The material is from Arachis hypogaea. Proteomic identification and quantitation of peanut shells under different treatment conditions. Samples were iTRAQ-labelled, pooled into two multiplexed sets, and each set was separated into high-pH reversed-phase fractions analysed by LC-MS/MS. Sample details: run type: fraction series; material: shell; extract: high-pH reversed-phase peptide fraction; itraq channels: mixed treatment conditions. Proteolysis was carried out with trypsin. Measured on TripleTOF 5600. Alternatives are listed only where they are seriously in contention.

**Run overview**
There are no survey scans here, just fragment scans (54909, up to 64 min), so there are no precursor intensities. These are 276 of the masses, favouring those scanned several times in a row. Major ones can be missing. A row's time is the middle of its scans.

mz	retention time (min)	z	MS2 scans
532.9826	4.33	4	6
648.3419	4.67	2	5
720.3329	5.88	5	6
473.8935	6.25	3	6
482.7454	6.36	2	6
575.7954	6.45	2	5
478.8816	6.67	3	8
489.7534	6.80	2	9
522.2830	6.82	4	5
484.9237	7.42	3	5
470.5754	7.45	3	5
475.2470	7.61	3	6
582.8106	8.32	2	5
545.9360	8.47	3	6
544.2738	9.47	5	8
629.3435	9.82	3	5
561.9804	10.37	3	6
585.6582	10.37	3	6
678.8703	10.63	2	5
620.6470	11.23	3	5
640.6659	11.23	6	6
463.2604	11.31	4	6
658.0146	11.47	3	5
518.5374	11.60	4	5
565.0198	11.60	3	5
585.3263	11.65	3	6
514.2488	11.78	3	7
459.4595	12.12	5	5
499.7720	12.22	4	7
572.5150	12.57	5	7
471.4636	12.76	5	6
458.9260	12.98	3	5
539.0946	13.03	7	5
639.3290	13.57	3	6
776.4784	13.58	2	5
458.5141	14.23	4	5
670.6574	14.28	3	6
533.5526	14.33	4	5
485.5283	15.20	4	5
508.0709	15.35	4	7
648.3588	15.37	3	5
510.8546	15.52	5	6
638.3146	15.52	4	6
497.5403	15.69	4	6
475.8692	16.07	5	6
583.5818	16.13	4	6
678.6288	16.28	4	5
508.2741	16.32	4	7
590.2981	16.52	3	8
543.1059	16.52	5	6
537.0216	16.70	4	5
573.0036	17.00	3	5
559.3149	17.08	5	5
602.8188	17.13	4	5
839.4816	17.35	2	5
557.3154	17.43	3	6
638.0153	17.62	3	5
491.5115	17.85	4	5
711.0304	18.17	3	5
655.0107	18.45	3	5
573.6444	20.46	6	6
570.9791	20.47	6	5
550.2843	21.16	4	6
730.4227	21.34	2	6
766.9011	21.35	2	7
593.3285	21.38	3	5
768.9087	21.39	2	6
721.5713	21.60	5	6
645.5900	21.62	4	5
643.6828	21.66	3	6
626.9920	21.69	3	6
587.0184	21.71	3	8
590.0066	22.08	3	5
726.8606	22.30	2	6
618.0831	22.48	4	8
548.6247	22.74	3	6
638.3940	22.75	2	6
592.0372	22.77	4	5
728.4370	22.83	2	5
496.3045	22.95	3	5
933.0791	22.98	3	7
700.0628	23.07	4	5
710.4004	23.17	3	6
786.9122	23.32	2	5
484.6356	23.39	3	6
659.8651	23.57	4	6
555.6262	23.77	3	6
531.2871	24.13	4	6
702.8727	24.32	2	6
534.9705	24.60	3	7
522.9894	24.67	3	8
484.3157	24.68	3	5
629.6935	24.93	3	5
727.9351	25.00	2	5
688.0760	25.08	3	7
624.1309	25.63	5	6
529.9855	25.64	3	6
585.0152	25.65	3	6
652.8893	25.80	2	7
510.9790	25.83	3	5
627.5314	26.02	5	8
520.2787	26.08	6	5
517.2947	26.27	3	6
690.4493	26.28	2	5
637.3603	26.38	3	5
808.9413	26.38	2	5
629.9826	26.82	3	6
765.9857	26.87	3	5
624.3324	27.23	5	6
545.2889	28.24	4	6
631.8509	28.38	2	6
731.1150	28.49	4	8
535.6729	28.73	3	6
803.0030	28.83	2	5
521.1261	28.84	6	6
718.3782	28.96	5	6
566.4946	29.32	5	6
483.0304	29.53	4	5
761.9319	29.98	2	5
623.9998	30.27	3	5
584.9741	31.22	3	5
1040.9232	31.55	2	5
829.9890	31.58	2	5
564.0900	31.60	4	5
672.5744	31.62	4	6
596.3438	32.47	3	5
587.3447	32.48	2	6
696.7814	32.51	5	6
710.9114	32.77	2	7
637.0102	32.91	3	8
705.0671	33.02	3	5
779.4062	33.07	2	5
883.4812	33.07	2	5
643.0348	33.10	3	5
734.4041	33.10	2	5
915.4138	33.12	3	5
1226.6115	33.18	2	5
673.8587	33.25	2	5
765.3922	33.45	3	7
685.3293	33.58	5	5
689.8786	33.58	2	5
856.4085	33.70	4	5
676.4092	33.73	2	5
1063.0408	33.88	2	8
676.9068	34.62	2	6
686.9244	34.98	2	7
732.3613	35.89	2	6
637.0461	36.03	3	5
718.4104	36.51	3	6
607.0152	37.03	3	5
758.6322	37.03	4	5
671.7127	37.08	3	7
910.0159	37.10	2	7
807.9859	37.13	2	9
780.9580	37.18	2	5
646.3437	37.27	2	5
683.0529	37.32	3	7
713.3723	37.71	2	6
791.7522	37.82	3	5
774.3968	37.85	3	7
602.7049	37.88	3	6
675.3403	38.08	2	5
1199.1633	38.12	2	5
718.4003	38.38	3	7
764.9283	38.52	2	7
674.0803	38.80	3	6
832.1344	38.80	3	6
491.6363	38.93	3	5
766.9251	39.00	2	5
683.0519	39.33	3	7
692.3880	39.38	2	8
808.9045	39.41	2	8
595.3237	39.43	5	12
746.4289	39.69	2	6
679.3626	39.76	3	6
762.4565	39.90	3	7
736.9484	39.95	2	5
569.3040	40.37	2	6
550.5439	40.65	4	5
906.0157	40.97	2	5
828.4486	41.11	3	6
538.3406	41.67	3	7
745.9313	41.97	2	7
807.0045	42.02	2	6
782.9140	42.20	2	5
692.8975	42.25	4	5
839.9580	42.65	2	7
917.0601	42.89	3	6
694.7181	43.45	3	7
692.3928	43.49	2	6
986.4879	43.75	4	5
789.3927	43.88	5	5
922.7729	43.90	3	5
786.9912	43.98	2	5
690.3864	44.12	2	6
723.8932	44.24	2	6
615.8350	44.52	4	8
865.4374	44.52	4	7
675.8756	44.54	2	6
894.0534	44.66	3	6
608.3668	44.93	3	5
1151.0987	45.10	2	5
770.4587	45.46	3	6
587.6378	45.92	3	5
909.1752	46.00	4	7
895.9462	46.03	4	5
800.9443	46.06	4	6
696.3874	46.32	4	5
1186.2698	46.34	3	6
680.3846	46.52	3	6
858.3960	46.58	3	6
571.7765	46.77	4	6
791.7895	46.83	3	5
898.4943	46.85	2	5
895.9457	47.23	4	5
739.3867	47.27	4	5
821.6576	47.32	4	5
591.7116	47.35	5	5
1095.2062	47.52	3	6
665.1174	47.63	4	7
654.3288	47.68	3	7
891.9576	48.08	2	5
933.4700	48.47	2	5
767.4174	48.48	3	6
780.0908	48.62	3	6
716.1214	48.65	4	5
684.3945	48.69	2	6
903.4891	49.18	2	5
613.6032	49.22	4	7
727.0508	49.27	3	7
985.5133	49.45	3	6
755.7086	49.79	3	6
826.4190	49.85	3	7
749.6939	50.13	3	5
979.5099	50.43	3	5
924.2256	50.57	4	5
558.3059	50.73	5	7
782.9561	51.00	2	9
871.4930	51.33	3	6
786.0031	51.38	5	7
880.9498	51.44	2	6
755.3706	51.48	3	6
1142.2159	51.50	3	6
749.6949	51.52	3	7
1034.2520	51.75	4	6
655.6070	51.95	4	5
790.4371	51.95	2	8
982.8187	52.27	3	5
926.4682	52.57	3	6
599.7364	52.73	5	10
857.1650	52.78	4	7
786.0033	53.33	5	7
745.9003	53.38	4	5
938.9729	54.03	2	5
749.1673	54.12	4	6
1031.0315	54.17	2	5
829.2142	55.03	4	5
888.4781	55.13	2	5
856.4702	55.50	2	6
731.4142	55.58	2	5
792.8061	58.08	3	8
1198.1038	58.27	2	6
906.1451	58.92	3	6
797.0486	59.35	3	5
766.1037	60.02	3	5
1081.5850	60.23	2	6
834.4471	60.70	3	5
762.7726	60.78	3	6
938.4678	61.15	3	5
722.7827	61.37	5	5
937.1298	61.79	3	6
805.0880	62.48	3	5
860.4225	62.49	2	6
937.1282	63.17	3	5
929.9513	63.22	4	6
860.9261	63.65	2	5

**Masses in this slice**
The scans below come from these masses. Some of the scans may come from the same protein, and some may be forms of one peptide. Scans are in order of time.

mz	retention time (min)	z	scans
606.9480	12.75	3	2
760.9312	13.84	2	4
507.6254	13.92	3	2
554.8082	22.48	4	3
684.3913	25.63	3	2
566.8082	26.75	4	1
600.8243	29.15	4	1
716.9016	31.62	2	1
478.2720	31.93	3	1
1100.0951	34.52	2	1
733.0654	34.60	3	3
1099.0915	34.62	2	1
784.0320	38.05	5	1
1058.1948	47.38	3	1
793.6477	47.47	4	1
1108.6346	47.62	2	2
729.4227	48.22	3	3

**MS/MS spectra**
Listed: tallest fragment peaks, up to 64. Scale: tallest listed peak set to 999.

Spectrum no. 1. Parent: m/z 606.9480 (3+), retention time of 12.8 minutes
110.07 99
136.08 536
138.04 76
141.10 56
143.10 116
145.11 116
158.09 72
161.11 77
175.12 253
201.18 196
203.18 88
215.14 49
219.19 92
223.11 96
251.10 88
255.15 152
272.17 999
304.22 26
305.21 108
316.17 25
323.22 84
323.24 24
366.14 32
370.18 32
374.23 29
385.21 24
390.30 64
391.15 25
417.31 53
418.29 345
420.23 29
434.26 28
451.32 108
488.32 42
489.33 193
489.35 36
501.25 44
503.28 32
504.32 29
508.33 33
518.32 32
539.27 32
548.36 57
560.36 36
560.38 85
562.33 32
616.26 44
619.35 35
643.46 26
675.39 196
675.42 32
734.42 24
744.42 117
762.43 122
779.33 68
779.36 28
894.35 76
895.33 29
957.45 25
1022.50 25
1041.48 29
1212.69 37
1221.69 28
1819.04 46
Suggested sequence: [iTRAQ8plex]-IAADSYDYDNDPR
Match confidence: secure, 99%
Fragment annotation:
272.17 y2
136.08 immonium Y
418.29 b1
175.12 y1
675.39 b4
489.33 b2
255.15 y2-NH3
762.43 b5
744.42 b5-H2O
305.21 cleaved tag
223.11 int. SY-CO
251.10 int. SY
560.38 b3
894.35 y7
158.09 y1-NH3
779.33 y6
390.30 a1
501.25 y4
616.26 y5
1022.50 b7-H2O

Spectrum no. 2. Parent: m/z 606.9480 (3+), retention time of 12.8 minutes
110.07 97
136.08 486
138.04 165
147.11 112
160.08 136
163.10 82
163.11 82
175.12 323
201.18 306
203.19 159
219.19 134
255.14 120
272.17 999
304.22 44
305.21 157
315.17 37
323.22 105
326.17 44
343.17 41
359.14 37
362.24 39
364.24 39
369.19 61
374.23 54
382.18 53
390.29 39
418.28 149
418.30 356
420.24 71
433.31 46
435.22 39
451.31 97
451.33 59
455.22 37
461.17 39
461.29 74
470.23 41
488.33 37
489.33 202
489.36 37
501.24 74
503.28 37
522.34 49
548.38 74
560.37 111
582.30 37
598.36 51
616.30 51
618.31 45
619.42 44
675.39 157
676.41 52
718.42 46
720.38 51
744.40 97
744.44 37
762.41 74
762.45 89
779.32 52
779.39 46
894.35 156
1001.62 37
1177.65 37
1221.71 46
Same precursor as scan 1 and at about the same time. Recurring here: scan 1's b2, b3, b4, y1, y2, y4, y6 and y7.
Suggested sequence: [iTRAQ8plex]-IAADSYDYDNDPR
Match confidence: secure, 99%
Fragment annotation:
272.17 y2
136.08 immonium Y
418.30 b1
175.12 y1
489.33 b2
305.21 cleaved tag
675.39 b4
894.35 y7
255.14 y2-NH3
560.37 b3
744.40 b5-H2O
501.24 y4
369.19 y3-H2O
779.32 y6

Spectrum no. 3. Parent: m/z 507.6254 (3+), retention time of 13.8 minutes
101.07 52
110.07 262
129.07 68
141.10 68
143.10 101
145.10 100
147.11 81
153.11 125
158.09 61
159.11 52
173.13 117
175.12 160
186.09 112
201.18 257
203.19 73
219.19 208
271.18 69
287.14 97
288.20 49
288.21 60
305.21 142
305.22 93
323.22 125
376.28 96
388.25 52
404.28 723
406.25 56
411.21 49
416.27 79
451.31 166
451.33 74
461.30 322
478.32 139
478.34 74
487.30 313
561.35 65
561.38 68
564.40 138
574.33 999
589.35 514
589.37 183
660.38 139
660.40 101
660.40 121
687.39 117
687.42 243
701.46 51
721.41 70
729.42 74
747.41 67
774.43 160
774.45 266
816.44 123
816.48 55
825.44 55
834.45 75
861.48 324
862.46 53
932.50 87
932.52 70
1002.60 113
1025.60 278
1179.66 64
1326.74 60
Suggested sequence: [iTRAQ8plex]-VGQASSLSAQIR
Match confidence: secure, 99%
Fragment annotation:
574.33 y5
404.28 b1
589.35 b3
861.48 y8
461.30 b2
487.30 y4
774.45 y7
687.42 y6
175.12 y1
816.44 b6-H2O
186.09 int. GQ
660.40 b4
376.28 a1
416.27 y3
834.45 b6
729.42 b5-H2O
932.52 y9
271.18 y2-NH3
158.09 y1-NH3
101.07 immonium Q

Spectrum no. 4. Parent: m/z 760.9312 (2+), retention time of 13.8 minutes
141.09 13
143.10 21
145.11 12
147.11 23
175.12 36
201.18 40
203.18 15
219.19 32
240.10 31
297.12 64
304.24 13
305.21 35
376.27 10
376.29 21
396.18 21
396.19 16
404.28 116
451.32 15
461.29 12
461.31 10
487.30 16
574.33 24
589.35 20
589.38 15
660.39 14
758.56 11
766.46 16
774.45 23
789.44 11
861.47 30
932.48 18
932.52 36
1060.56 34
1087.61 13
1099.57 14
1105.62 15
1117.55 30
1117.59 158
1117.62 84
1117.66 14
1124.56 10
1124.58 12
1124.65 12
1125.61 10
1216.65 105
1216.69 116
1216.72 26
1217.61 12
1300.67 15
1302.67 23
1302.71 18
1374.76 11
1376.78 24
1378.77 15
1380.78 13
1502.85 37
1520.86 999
The same neutral mass as scan 3, in a different charge state and at about the same time. Shared peaks include that scan's b3, b4, y1, y4, y5, y7, y8 and y9.
Suggested sequence: [iTRAQ8plex]-VGQASSLSAQIR
Match confidence: secure, 99%
Fragment annotation:
1520.86 precursor
1117.59 y11
404.28 b1
1216.65 b10-NH3
932.52 y9
175.12 y1
1060.56 y10
861.47 y8
574.33 y5
774.45 y7
376.29 a1
589.35 b3
487.30 y4
1105.62 b9
660.39 b4
1099.57 y11-H2O
1087.61 b9-H2O
461.31 b2

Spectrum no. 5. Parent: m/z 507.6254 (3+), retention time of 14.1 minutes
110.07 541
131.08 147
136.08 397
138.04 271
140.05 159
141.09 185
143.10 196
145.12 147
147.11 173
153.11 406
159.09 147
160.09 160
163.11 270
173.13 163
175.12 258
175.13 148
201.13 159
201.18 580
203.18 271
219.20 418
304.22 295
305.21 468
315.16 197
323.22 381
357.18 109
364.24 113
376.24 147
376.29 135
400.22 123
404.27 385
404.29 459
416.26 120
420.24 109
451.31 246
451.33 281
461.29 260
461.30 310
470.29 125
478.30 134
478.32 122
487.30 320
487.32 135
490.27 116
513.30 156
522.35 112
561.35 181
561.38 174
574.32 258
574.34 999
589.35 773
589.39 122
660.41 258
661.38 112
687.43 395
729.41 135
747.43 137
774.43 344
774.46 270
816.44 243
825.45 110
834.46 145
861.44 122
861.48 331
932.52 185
The same precursor as scan 3 and at about the same time. Recurring here: scan 3's b6, y1, y3, y4, y5, y7, y8 and y9.
Suggested sequence: [iTRAQ8plex]-VGQASSLSAQIR
Match confidence: secure, 99%
Fragment annotation:
574.34 y5
589.35 b3
305.21 cleaved tag
404.29 b1
774.43 y7
861.48 y8
487.30 y4
461.30 b2
175.12 y1
660.41 b4
816.44 b6-H2O
932.52 y9
834.46 b6
747.43 b5
376.29 a1
729.41 b5-H2O
400.22 int. LSAQ
416.26 y3

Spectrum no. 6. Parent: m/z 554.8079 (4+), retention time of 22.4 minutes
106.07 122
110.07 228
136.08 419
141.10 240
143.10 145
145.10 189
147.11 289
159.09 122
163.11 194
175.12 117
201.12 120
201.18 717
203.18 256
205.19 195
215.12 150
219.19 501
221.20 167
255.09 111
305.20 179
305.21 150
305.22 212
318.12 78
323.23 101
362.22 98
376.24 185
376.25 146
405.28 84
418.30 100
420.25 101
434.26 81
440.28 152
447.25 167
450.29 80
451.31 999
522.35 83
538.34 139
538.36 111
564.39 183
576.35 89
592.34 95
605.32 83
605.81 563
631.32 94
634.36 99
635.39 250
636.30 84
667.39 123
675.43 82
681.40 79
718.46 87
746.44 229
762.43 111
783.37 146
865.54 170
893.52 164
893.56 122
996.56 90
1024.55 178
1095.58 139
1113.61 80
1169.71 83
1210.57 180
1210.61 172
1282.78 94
Suggested sequence: [iTRAQ8plex]-RDGLFMADVNTQLK[iTRAQ8plex]
Match confidence: secure, 99%
Fragment annotation:
451.31 y1
605.81 b8++
746.44 b4
564.39 y2
1024.55 b6
1210.61 b8
447.25 b5++
893.52 b5
305.21 cleaved tag
1095.58 b7
996.56 a6
576.35 b2
675.43 y3-NH3

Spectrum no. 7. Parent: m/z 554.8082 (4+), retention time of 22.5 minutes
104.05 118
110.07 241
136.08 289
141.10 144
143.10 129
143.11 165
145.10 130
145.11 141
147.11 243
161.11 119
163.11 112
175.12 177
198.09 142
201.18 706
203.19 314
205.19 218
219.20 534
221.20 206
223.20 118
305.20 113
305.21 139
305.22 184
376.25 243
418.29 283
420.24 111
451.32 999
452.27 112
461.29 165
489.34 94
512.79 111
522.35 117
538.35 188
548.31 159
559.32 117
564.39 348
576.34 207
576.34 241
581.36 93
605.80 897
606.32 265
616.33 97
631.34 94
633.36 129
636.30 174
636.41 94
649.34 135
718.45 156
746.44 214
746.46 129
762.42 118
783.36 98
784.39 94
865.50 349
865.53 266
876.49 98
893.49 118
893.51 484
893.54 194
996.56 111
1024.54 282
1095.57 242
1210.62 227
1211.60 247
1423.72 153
Same precursor as scan 6 and at about the same time. Shared peaks include that scan's b4, b5, b6, b7, b8, b8++, y1 and y2.
Suggested sequence: [iTRAQ8plex]-RDGLFMADVNTQLK[iTRAQ8plex]
Match confidence: secure, 99%
Fragment annotation:
451.32 y1
605.80 b8++
893.51 b5
564.39 y2
1024.54 b6
1095.57 b7
1210.62 b8
746.44 b4
576.34 b2
548.31 b7++
718.45 a4
1423.72 b10
633.36 b3
104.05 immonium M
559.32 b2-NH3
512.79 b6++
876.49 b5-NH3
616.33 b3-NH3

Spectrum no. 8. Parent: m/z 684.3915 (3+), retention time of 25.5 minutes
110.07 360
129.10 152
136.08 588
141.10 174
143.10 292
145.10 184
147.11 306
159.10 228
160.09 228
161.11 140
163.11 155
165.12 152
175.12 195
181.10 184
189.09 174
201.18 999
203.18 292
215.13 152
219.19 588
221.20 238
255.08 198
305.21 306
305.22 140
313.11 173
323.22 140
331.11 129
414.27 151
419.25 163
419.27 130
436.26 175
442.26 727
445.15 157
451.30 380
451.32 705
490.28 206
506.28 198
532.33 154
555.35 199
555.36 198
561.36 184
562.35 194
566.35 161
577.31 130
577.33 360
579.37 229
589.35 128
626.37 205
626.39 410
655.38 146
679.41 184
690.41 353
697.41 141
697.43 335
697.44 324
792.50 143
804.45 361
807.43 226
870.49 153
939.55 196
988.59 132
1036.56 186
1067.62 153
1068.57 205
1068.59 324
Suggested sequence: [iTRAQ8plex]-HLAALEEIYQQK[iTRAQ8plex]
Match confidence: secure, 99%
Fragment annotation:
442.26 b1
451.32 y1
136.08 immonium Y
626.39 b3
110.07 immonium H
690.41 y3-NH3
697.43 b4
1068.59 b7
305.21 cleaved tag
579.37 y2
555.35 b2
939.55 b6
562.35 y2-NH3
679.41 b4-H2O
561.36 y2-H2O
870.49 y4
414.27 a1
792.50 b5-H2O

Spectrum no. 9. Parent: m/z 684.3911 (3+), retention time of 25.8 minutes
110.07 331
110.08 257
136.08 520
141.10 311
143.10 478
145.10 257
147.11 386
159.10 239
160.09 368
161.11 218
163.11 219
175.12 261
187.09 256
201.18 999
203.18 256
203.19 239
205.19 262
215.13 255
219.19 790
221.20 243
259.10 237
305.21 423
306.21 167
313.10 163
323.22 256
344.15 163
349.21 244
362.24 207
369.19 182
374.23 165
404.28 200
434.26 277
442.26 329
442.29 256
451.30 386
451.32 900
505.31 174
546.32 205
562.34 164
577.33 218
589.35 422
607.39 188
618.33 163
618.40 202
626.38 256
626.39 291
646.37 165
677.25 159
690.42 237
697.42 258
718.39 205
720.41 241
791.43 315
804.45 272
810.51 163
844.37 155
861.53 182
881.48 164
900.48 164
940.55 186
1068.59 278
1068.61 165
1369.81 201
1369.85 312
The same precursor as scan 8 and at about the same time. The peaks in common include that scan's b1, b3, b4, b7 and y1.
Suggested sequence: [iTRAQ8plex]-HLAALEEIYQQK[iTRAQ8plex]
Match confidence: secure, 98%
Fragment annotation:
451.32 y1
305.21 cleaved tag
110.07 immonium H
442.26 b1
626.39 b3
1068.59 b7
697.42 b4
349.21 b4++
690.42 y3-NH3
562.34 y2-NH3
810.51 b5

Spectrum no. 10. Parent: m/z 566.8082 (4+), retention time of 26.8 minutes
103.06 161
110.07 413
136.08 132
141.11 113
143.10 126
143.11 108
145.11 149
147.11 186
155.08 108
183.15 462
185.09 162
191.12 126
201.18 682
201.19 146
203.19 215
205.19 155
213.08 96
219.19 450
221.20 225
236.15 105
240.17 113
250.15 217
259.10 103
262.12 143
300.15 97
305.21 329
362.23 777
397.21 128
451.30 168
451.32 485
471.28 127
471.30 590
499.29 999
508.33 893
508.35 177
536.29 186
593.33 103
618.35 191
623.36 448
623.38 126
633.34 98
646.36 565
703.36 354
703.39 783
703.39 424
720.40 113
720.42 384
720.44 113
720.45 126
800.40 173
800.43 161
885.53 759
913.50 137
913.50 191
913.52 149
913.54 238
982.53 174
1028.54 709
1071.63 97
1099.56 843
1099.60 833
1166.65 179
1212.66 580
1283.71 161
Suggested sequence: [iTRAQ8plex]-GHFGPIN[Deamidated]ALAFNPDGK[iTRAQ8plex]
Match confidence: probable, 95%
Fragment annotation:
499.29 b2
1099.60 b8
703.39 b4
362.23 b1
885.53 a6
1028.54 b7
471.30 a2
1212.66 b9
646.36 b3
451.32 y1
623.36 y3
703.39 y4-NH3
110.07 immonium H
720.42 y4
305.21 cleaved tag
250.15 b2++
800.43 b5
1283.71 b10
913.52 b6
633.34 b10-H2O++
300.15 int. IN[Deamidated]A

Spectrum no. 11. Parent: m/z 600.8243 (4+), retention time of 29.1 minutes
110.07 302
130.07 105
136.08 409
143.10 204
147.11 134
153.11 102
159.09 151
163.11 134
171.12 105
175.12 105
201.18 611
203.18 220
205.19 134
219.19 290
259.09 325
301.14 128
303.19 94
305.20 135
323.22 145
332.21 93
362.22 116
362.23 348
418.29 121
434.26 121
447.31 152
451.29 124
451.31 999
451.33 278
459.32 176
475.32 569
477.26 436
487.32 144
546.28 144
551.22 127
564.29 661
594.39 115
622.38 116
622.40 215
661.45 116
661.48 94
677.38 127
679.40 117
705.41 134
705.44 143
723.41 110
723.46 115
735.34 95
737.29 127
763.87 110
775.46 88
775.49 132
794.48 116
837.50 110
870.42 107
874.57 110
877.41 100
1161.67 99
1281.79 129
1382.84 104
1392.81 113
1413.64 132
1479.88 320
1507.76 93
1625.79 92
Suggested sequence: [iTRAQ8plex]-GDSLN[Deamidated]ASYYHIVNPLK[iTRAQ8plex]
Match confidence: probable, 85%
Fragment annotation:
451.31 y1
564.29 b3
477.26 b2
136.08 immonium Y
362.23 b1
110.07 immonium H
546.28 b3-H2O
775.49 y4
1413.64 b10
677.38 b4
551.22 int. SYYH
661.45 y3
874.57 y5
763.87 b11++
870.42 b13++
1625.79 b12

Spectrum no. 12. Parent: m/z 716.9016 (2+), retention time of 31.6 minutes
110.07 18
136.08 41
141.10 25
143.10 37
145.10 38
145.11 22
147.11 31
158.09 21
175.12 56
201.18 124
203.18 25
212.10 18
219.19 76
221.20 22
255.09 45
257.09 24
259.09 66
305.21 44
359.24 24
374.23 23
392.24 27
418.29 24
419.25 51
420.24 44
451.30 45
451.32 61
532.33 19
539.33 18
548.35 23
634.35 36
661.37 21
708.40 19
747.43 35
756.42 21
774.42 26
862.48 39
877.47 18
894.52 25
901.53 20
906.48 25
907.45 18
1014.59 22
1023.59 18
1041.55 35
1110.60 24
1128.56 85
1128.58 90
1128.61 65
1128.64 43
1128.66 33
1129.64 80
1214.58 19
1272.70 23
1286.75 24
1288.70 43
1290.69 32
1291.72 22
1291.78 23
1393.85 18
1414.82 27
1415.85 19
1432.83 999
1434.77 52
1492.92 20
Suggested sequence: [iTRAQ8plex]-SFFISTIASR
Match confidence: probable, 90%
Fragment annotation:
175.12 y1
305.21 cleaved tag
634.35 y6
1041.55 y9
747.43 y7
392.24 b1
894.52 y8
158.09 y1-NH3
708.40 precursor-NH3++
877.47 y8-NH3

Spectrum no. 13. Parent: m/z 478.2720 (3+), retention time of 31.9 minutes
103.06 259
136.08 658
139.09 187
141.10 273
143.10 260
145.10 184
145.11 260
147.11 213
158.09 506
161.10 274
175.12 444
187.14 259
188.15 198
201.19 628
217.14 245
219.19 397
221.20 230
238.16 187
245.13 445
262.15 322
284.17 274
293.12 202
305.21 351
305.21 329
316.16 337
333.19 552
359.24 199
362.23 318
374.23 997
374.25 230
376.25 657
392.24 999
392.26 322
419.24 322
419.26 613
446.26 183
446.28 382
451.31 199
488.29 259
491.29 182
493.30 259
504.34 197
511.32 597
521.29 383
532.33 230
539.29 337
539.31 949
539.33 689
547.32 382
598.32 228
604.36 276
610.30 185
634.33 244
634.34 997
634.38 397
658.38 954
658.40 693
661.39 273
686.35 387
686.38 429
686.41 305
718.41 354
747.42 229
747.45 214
Same neutral mass as scan 12, at another charge and at about the same time. The peaks in common include scan 12's b1, y1 and y6.
Suggested sequence: [iTRAQ8plex]-SFFISTIASR
Match confidence: secure, 99%
Fragment annotation:
392.24 b1
634.34 y6
658.38 a3
539.31 b2
511.32 a2
333.19 y3
158.09 y1-NH3
245.13 y2-NH3
175.12 y1
686.38 b3
521.29 y9++
547.32 y5
316.16 y3-NH3
305.21 cleaved tag
262.15 y2
747.45 y7

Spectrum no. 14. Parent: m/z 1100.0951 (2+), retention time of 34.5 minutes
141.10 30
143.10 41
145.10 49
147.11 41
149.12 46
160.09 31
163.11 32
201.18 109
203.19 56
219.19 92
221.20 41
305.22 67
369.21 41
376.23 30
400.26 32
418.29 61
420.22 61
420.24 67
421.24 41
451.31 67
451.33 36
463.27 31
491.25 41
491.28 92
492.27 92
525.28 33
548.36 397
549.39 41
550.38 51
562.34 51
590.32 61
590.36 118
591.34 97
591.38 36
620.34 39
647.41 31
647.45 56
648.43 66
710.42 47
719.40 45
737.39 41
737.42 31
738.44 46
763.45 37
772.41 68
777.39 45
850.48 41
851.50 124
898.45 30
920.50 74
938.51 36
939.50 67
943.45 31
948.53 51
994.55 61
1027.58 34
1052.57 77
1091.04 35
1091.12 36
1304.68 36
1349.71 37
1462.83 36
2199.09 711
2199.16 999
Suggested sequence: [iTRAQ8plex]-DAVFLSGGPTWDVPK[iTRAQ8plex] picked at isotope +2
Match confidence: secure, 99%
Fragment annotation:
548.36 y2
590.36 b3
491.28 b2
420.24 b1
451.31 y1
994.55 b7
647.45 y3
948.53 y5
562.34 a3
719.40 b4-H2O
737.42 b4

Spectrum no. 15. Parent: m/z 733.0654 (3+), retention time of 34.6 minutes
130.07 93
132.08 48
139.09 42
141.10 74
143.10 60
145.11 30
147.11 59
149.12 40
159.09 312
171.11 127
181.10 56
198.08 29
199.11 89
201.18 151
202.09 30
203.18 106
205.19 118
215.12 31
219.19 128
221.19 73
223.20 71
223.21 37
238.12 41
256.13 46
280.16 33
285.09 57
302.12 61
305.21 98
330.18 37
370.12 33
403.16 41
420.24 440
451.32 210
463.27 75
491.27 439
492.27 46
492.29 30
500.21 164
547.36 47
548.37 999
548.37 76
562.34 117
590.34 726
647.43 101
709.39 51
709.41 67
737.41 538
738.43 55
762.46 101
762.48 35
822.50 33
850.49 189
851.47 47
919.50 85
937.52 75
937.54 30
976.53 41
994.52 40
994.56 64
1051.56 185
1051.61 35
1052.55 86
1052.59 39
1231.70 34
Suggested sequence: [iTRAQ8plex]-DAVFLSGGPTWDVPK[iTRAQ8plex]
Match confidence: secure, 99%
Fragment annotation:
590.34 b3
737.41 b4
420.24 b1
491.27 b2
159.09 immonium W
451.32 y1
850.49 b5
1051.56 b8
500.21 int. PTWD
171.11 int. AV
562.34 a3
647.43 y3
762.46 y4
305.21 cleaved tag
199.11 int. PT
919.50 b6-H2O
548.37 y2
709.41 a4
994.56 b7
181.10 int. PT-H2O
403.16 int. TWD
976.53 b7-H2O
822.50 a5
937.54 b6

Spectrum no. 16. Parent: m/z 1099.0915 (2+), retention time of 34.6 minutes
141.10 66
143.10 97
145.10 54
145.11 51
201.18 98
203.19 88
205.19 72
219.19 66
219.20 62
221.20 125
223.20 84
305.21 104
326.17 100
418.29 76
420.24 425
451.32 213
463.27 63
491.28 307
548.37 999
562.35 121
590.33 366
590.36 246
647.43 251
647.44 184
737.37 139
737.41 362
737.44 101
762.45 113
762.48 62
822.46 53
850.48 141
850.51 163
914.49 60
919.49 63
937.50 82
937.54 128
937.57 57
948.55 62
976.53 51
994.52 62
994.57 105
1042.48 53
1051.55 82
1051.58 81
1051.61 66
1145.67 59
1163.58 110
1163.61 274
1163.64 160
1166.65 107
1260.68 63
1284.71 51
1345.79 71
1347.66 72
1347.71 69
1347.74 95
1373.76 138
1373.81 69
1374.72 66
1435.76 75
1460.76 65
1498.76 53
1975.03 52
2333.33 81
Same neutral mass as scan 15, at another charge and at about the same time. The peaks in common include scan 15's b5, b6, b7, b8, y1, y2, y3 and y4.
Suggested sequence: [iTRAQ8plex]-DAVFLSGGPTWDVPK[iTRAQ8plex]
Match confidence: secure, 99%
Fragment annotation:
548.37 y2
420.24 b1
737.41 b4
491.28 b2
590.36 b3
451.32 y1
647.44 y3
850.51 b5
937.54 b6
562.35 a3
762.45 y4
994.57 b7
305.21 cleaved tag
1051.58 b8
1435.76 b11
1347.71 y10
1260.68 y9
948.55 y5
976.53 b7-H2O

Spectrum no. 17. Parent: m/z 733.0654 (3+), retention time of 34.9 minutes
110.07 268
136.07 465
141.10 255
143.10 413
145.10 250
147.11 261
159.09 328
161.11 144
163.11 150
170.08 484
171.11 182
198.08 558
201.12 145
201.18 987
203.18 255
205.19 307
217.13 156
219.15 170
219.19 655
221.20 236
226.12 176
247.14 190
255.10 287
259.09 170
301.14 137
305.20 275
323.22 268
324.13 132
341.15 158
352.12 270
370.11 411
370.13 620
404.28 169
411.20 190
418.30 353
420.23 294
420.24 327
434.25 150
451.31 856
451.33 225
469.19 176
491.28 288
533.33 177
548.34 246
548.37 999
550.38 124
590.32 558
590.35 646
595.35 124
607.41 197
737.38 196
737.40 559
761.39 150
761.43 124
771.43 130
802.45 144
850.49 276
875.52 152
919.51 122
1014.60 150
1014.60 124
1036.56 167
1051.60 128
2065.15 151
The same precursor as scan 15 and at about the same time. Recurring here: that scan's b1, b2, b3, b4, b5 and y2.
Suggested sequence: [iTRAQ8plex]-DAVFLSGGPTWDVPK[iTRAQ8plex]
Match confidence: probable, 90%
Fragment annotation:
548.37 y2
590.35 b3
737.40 b4
159.09 immonium W
420.24 b1
491.28 b2
850.49 b5
919.51 b6-H2O

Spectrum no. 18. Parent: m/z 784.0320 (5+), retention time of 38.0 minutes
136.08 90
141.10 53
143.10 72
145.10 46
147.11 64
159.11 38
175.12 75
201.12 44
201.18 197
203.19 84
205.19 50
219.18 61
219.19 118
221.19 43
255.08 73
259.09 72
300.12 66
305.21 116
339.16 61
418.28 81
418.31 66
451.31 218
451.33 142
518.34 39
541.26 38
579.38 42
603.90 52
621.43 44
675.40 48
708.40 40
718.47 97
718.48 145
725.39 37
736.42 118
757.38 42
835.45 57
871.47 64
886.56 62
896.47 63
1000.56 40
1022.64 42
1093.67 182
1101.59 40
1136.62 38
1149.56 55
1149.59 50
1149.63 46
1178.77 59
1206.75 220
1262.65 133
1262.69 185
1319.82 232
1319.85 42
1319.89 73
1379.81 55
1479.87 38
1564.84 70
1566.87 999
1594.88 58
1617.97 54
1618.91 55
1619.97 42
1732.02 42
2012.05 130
Suggested sequence: [iTRAQ8plex]-NVTTDIK[iTRAQ8plex]VDTDSNLFTTITVNEPAPGLK[iTRAQ8plex]
Match confidence: probable, 90%
Fragment annotation:
718.48 y4
2012.05 b13
305.21 cleaved tag
886.56 y6
835.45 b5
621.43 y3
1479.87 b8
1136.62 b15++

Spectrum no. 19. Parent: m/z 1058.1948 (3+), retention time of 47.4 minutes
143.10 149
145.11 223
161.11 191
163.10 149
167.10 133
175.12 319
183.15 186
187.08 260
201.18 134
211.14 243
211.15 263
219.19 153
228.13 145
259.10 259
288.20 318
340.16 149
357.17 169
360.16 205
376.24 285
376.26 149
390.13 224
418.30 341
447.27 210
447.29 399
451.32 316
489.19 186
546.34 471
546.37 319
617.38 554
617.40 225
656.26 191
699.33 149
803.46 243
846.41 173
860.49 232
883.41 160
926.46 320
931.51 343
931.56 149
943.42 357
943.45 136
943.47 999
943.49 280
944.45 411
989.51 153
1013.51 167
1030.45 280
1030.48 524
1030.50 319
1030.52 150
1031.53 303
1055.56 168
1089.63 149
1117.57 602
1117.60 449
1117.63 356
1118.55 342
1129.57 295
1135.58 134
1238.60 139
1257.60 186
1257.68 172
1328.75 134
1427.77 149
Suggested sequence: [iTRAQ8plex]-AAVAWGAGEPLVMEEVQVSPPNSMEIR picked at isotope +1
Match confidence: favoured, 80%
Runners-up: [iTRAQ8plex]-AAVAWGAGEPLVMEEVQ[Deamidated]VSPPNSMEIR (outside chance, 10%)
Fragment annotation (first sequence):
943.47 y8
1117.60 b9
447.29 b2
926.46 y8-NH3
175.12 y1
1030.50 y9
288.20 y2
1129.57 y10
803.46 b5
860.49 b6
617.40 b4
1257.60 y11
846.41 y7
699.33 int. PLVMEE

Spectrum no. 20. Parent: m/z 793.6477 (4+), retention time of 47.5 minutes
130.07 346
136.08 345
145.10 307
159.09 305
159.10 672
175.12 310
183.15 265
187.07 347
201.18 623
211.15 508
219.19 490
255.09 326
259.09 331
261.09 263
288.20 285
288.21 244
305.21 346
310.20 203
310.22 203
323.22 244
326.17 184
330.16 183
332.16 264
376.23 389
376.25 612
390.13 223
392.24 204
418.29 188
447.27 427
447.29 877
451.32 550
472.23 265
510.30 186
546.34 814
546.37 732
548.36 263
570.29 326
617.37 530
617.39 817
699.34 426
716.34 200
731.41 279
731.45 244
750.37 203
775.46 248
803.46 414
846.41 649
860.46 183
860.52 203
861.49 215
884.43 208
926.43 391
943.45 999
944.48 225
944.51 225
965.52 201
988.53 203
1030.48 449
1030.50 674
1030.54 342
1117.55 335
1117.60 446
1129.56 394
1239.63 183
Suggested sequence: [iTRAQ8plex]-AAVAWGAGEPLVMEEVQVSPPNSMEIR
Match confidence: probable, 90%
Fragment annotation:
943.45 y8
447.29 b2
617.39 b4
1030.50 y9
846.41 y7
376.25 b1
1117.60 b9
803.46 b5
1129.56 y10
926.43 y8-NH3
570.29 int. PLVME
175.12 y1
288.20 y2
472.23 y8++
390.13 int. MEE
1239.63 y11-H2O

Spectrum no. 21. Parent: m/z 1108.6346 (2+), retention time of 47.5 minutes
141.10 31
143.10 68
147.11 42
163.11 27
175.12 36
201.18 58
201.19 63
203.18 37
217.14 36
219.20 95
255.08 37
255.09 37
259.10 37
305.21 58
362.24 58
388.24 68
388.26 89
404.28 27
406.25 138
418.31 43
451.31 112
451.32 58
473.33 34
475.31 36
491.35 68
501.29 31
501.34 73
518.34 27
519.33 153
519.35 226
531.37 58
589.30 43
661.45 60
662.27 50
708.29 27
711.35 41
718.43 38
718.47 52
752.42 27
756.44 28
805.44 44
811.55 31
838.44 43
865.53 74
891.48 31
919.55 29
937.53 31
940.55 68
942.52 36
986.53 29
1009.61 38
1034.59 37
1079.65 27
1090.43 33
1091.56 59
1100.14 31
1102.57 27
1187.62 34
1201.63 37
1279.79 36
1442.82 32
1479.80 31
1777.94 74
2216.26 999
Suggested sequence: [iTRAQ8plex]-TIPGTYGLPFFGPIK[iTRAQ8plex]
Match confidence: secure, 99%
Fragment annotation:
519.35 b2
406.25 b1
865.53 y5
501.34 b2-H2O
491.35 a2
661.45 y3
451.32 y1
305.21 cleaved tag
718.47 y4
589.30 int. PGTYGL
1279.79 y9
1442.82 y10
937.53 b6
1100.14 precursor-NH3++

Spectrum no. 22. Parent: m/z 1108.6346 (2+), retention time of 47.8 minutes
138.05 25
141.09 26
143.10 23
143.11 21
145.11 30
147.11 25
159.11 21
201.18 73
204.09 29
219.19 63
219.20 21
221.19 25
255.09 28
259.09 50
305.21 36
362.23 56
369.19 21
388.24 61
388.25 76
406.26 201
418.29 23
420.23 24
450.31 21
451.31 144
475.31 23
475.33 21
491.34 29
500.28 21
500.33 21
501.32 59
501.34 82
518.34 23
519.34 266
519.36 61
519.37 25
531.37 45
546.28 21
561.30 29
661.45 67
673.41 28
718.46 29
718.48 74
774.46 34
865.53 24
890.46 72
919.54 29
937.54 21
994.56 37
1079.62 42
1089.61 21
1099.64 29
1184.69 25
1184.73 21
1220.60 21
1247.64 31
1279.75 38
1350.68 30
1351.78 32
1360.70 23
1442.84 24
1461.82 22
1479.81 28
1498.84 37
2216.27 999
The same precursor as scan 21 and at about the same time. Recurring here: that scan's b1, b2, b6, y3, y4, y5 and y10.
Suggested sequence: [iTRAQ8plex]-TIPGTYGLPFFGPIK[iTRAQ8plex]
Match confidence: secure, 99%
Fragment annotation:
519.34 b2
406.26 b1
451.31 y1
501.34 b2-H2O
718.48 y4
661.45 y3
1279.75 y9
1498.84 b11
994.56 b7
305.21 cleaved tag
774.46 b5
1351.78 b10
1099.64 precursor-H2O++
491.34 a2
673.41 b4
865.53 y5
1442.84 y10
1089.61 b8-H2O
937.54 b6

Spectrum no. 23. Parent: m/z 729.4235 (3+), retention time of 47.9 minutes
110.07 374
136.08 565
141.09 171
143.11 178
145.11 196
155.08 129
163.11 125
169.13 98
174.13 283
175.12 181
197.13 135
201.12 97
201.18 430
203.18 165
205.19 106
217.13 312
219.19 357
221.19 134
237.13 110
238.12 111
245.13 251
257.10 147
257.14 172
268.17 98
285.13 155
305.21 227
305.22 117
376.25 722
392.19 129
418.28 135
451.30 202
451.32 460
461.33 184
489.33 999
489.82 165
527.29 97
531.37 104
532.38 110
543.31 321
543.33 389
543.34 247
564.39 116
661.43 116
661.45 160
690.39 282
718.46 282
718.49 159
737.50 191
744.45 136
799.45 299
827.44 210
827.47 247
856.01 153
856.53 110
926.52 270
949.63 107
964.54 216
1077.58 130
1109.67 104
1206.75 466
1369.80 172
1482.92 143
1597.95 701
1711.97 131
Suggested sequence: [iTRAQ8plex]-AIPGTYGLPFFGPIK[iTRAQ8plex]
Match confidence: secure, 99%
Fragment annotation:
489.33 b2
376.25 b1
136.08 immonium Y
451.32 y1
964.54 b7
661.45 y3
718.49 y4
744.45 b5
392.19 int. PFF
564.39 y2
1109.67 y7

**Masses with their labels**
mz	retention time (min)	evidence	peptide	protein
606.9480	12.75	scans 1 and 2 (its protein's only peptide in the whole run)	[iTRAQ8plex]-IAADSYDYDNDPR	Transmembrane protein 33 homolog (A0A444X9A8) (rests on one peptide)
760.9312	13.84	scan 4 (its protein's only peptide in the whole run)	[iTRAQ8plex]-VGQASSLSAQIR	Outer envelope pore protein (A0A6B9VCL1) (rests on one peptide)
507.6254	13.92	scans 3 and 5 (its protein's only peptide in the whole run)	[iTRAQ8plex]-VGQASSLSAQIR	Outer envelope pore protein (A0A6B9VCL1) (rests on one peptide)
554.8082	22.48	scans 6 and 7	[iTRAQ8plex]-RDGLFMADVNTQLK[iTRAQ8plex]	Mitochondrial outer membrane protein porin (A0A445B3G3)
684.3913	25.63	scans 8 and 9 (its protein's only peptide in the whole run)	[iTRAQ8plex]-HLAALEEIYQQK[iTRAQ8plex]	4-alpha-glucanotransferase (A0A444YR98) (rests on one peptide)
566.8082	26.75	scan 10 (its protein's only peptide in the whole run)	[iTRAQ8plex]-GHFGPIN[Deamidated]ALAFNPDGK[iTRAQ8plex]	Eukaryotic translation initiation factor 3 subunit I (A0A444ZSN4) (rests on one peptide)
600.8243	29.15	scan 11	[iTRAQ8plex]-GDSLN[Deamidated]ASYYHIVNPLK[iTRAQ8plex]	Mitochondrial outer membrane protein porin (A0A445B3G3)
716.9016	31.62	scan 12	[iTRAQ8plex]-SFFISTIASR	Allene oxide synthase (A0A444XAV7)
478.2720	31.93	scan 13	[iTRAQ8plex]-SFFISTIASR	Allene oxide synthase (A0A444XAV7)
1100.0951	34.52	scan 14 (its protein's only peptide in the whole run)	[iTRAQ8plex]-DAVFLSGGPTWDVPK[iTRAQ8plex] picked at isotope +2	Peroxidase (A0A444WUN0) (rests on one peptide)
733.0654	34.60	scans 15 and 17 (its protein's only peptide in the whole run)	[iTRAQ8plex]-DAVFLSGGPTWDVPK[iTRAQ8plex]	Peroxidase (A0A444WUN0) (rests on one peptide)
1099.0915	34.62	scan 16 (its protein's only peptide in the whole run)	[iTRAQ8plex]-DAVFLSGGPTWDVPK[iTRAQ8plex]	Peroxidase (A0A444WUN0) (rests on one peptide)
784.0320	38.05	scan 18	[iTRAQ8plex]-NVTTDIK[iTRAQ8plex]VDTDSNLFTTITVNEPAPGLK[iTRAQ8plex]	Mitochondrial outer membrane protein porin (A0A445B3G3)
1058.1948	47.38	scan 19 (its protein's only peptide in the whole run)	[iTRAQ8plex]-AAVAWGAGEPLVMEEVQVSPPNSMEIR picked at isotope +1 (uncertain)	alcohol dehydrogenase (A0A445D485) (rests on one peptide)
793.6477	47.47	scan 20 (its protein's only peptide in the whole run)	[iTRAQ8plex]-AAVAWGAGEPLVMEEVQVSPPNSMEIR	alcohol dehydrogenase (A0A445D485) (rests on one peptide)
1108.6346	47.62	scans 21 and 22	[iTRAQ8plex]-TIPGTYGLPFFGPIK[iTRAQ8plex]	Allene oxide synthase (A0A444XAV7)
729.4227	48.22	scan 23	[iTRAQ8plex]-AIPGTYGLPFFGPIK[iTRAQ8plex]	a variant or close relative of Allene oxide synthase (A0A444XAV7)

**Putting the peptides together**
- Scans 6, 7, 11 and 18: 3 peptides of Mitochondrial outer membrane protein porin (Ahy_A10g047731, A0A445B3G3). These scans cover residues 48-61, 64-91 and 179-194 of its 276 residues.
- Scans 12, 13, 21, 22 and 23: 3 peptides of Allene oxide synthase (Ahy_B10g106448, A0A444XAV7) or of its close relatives.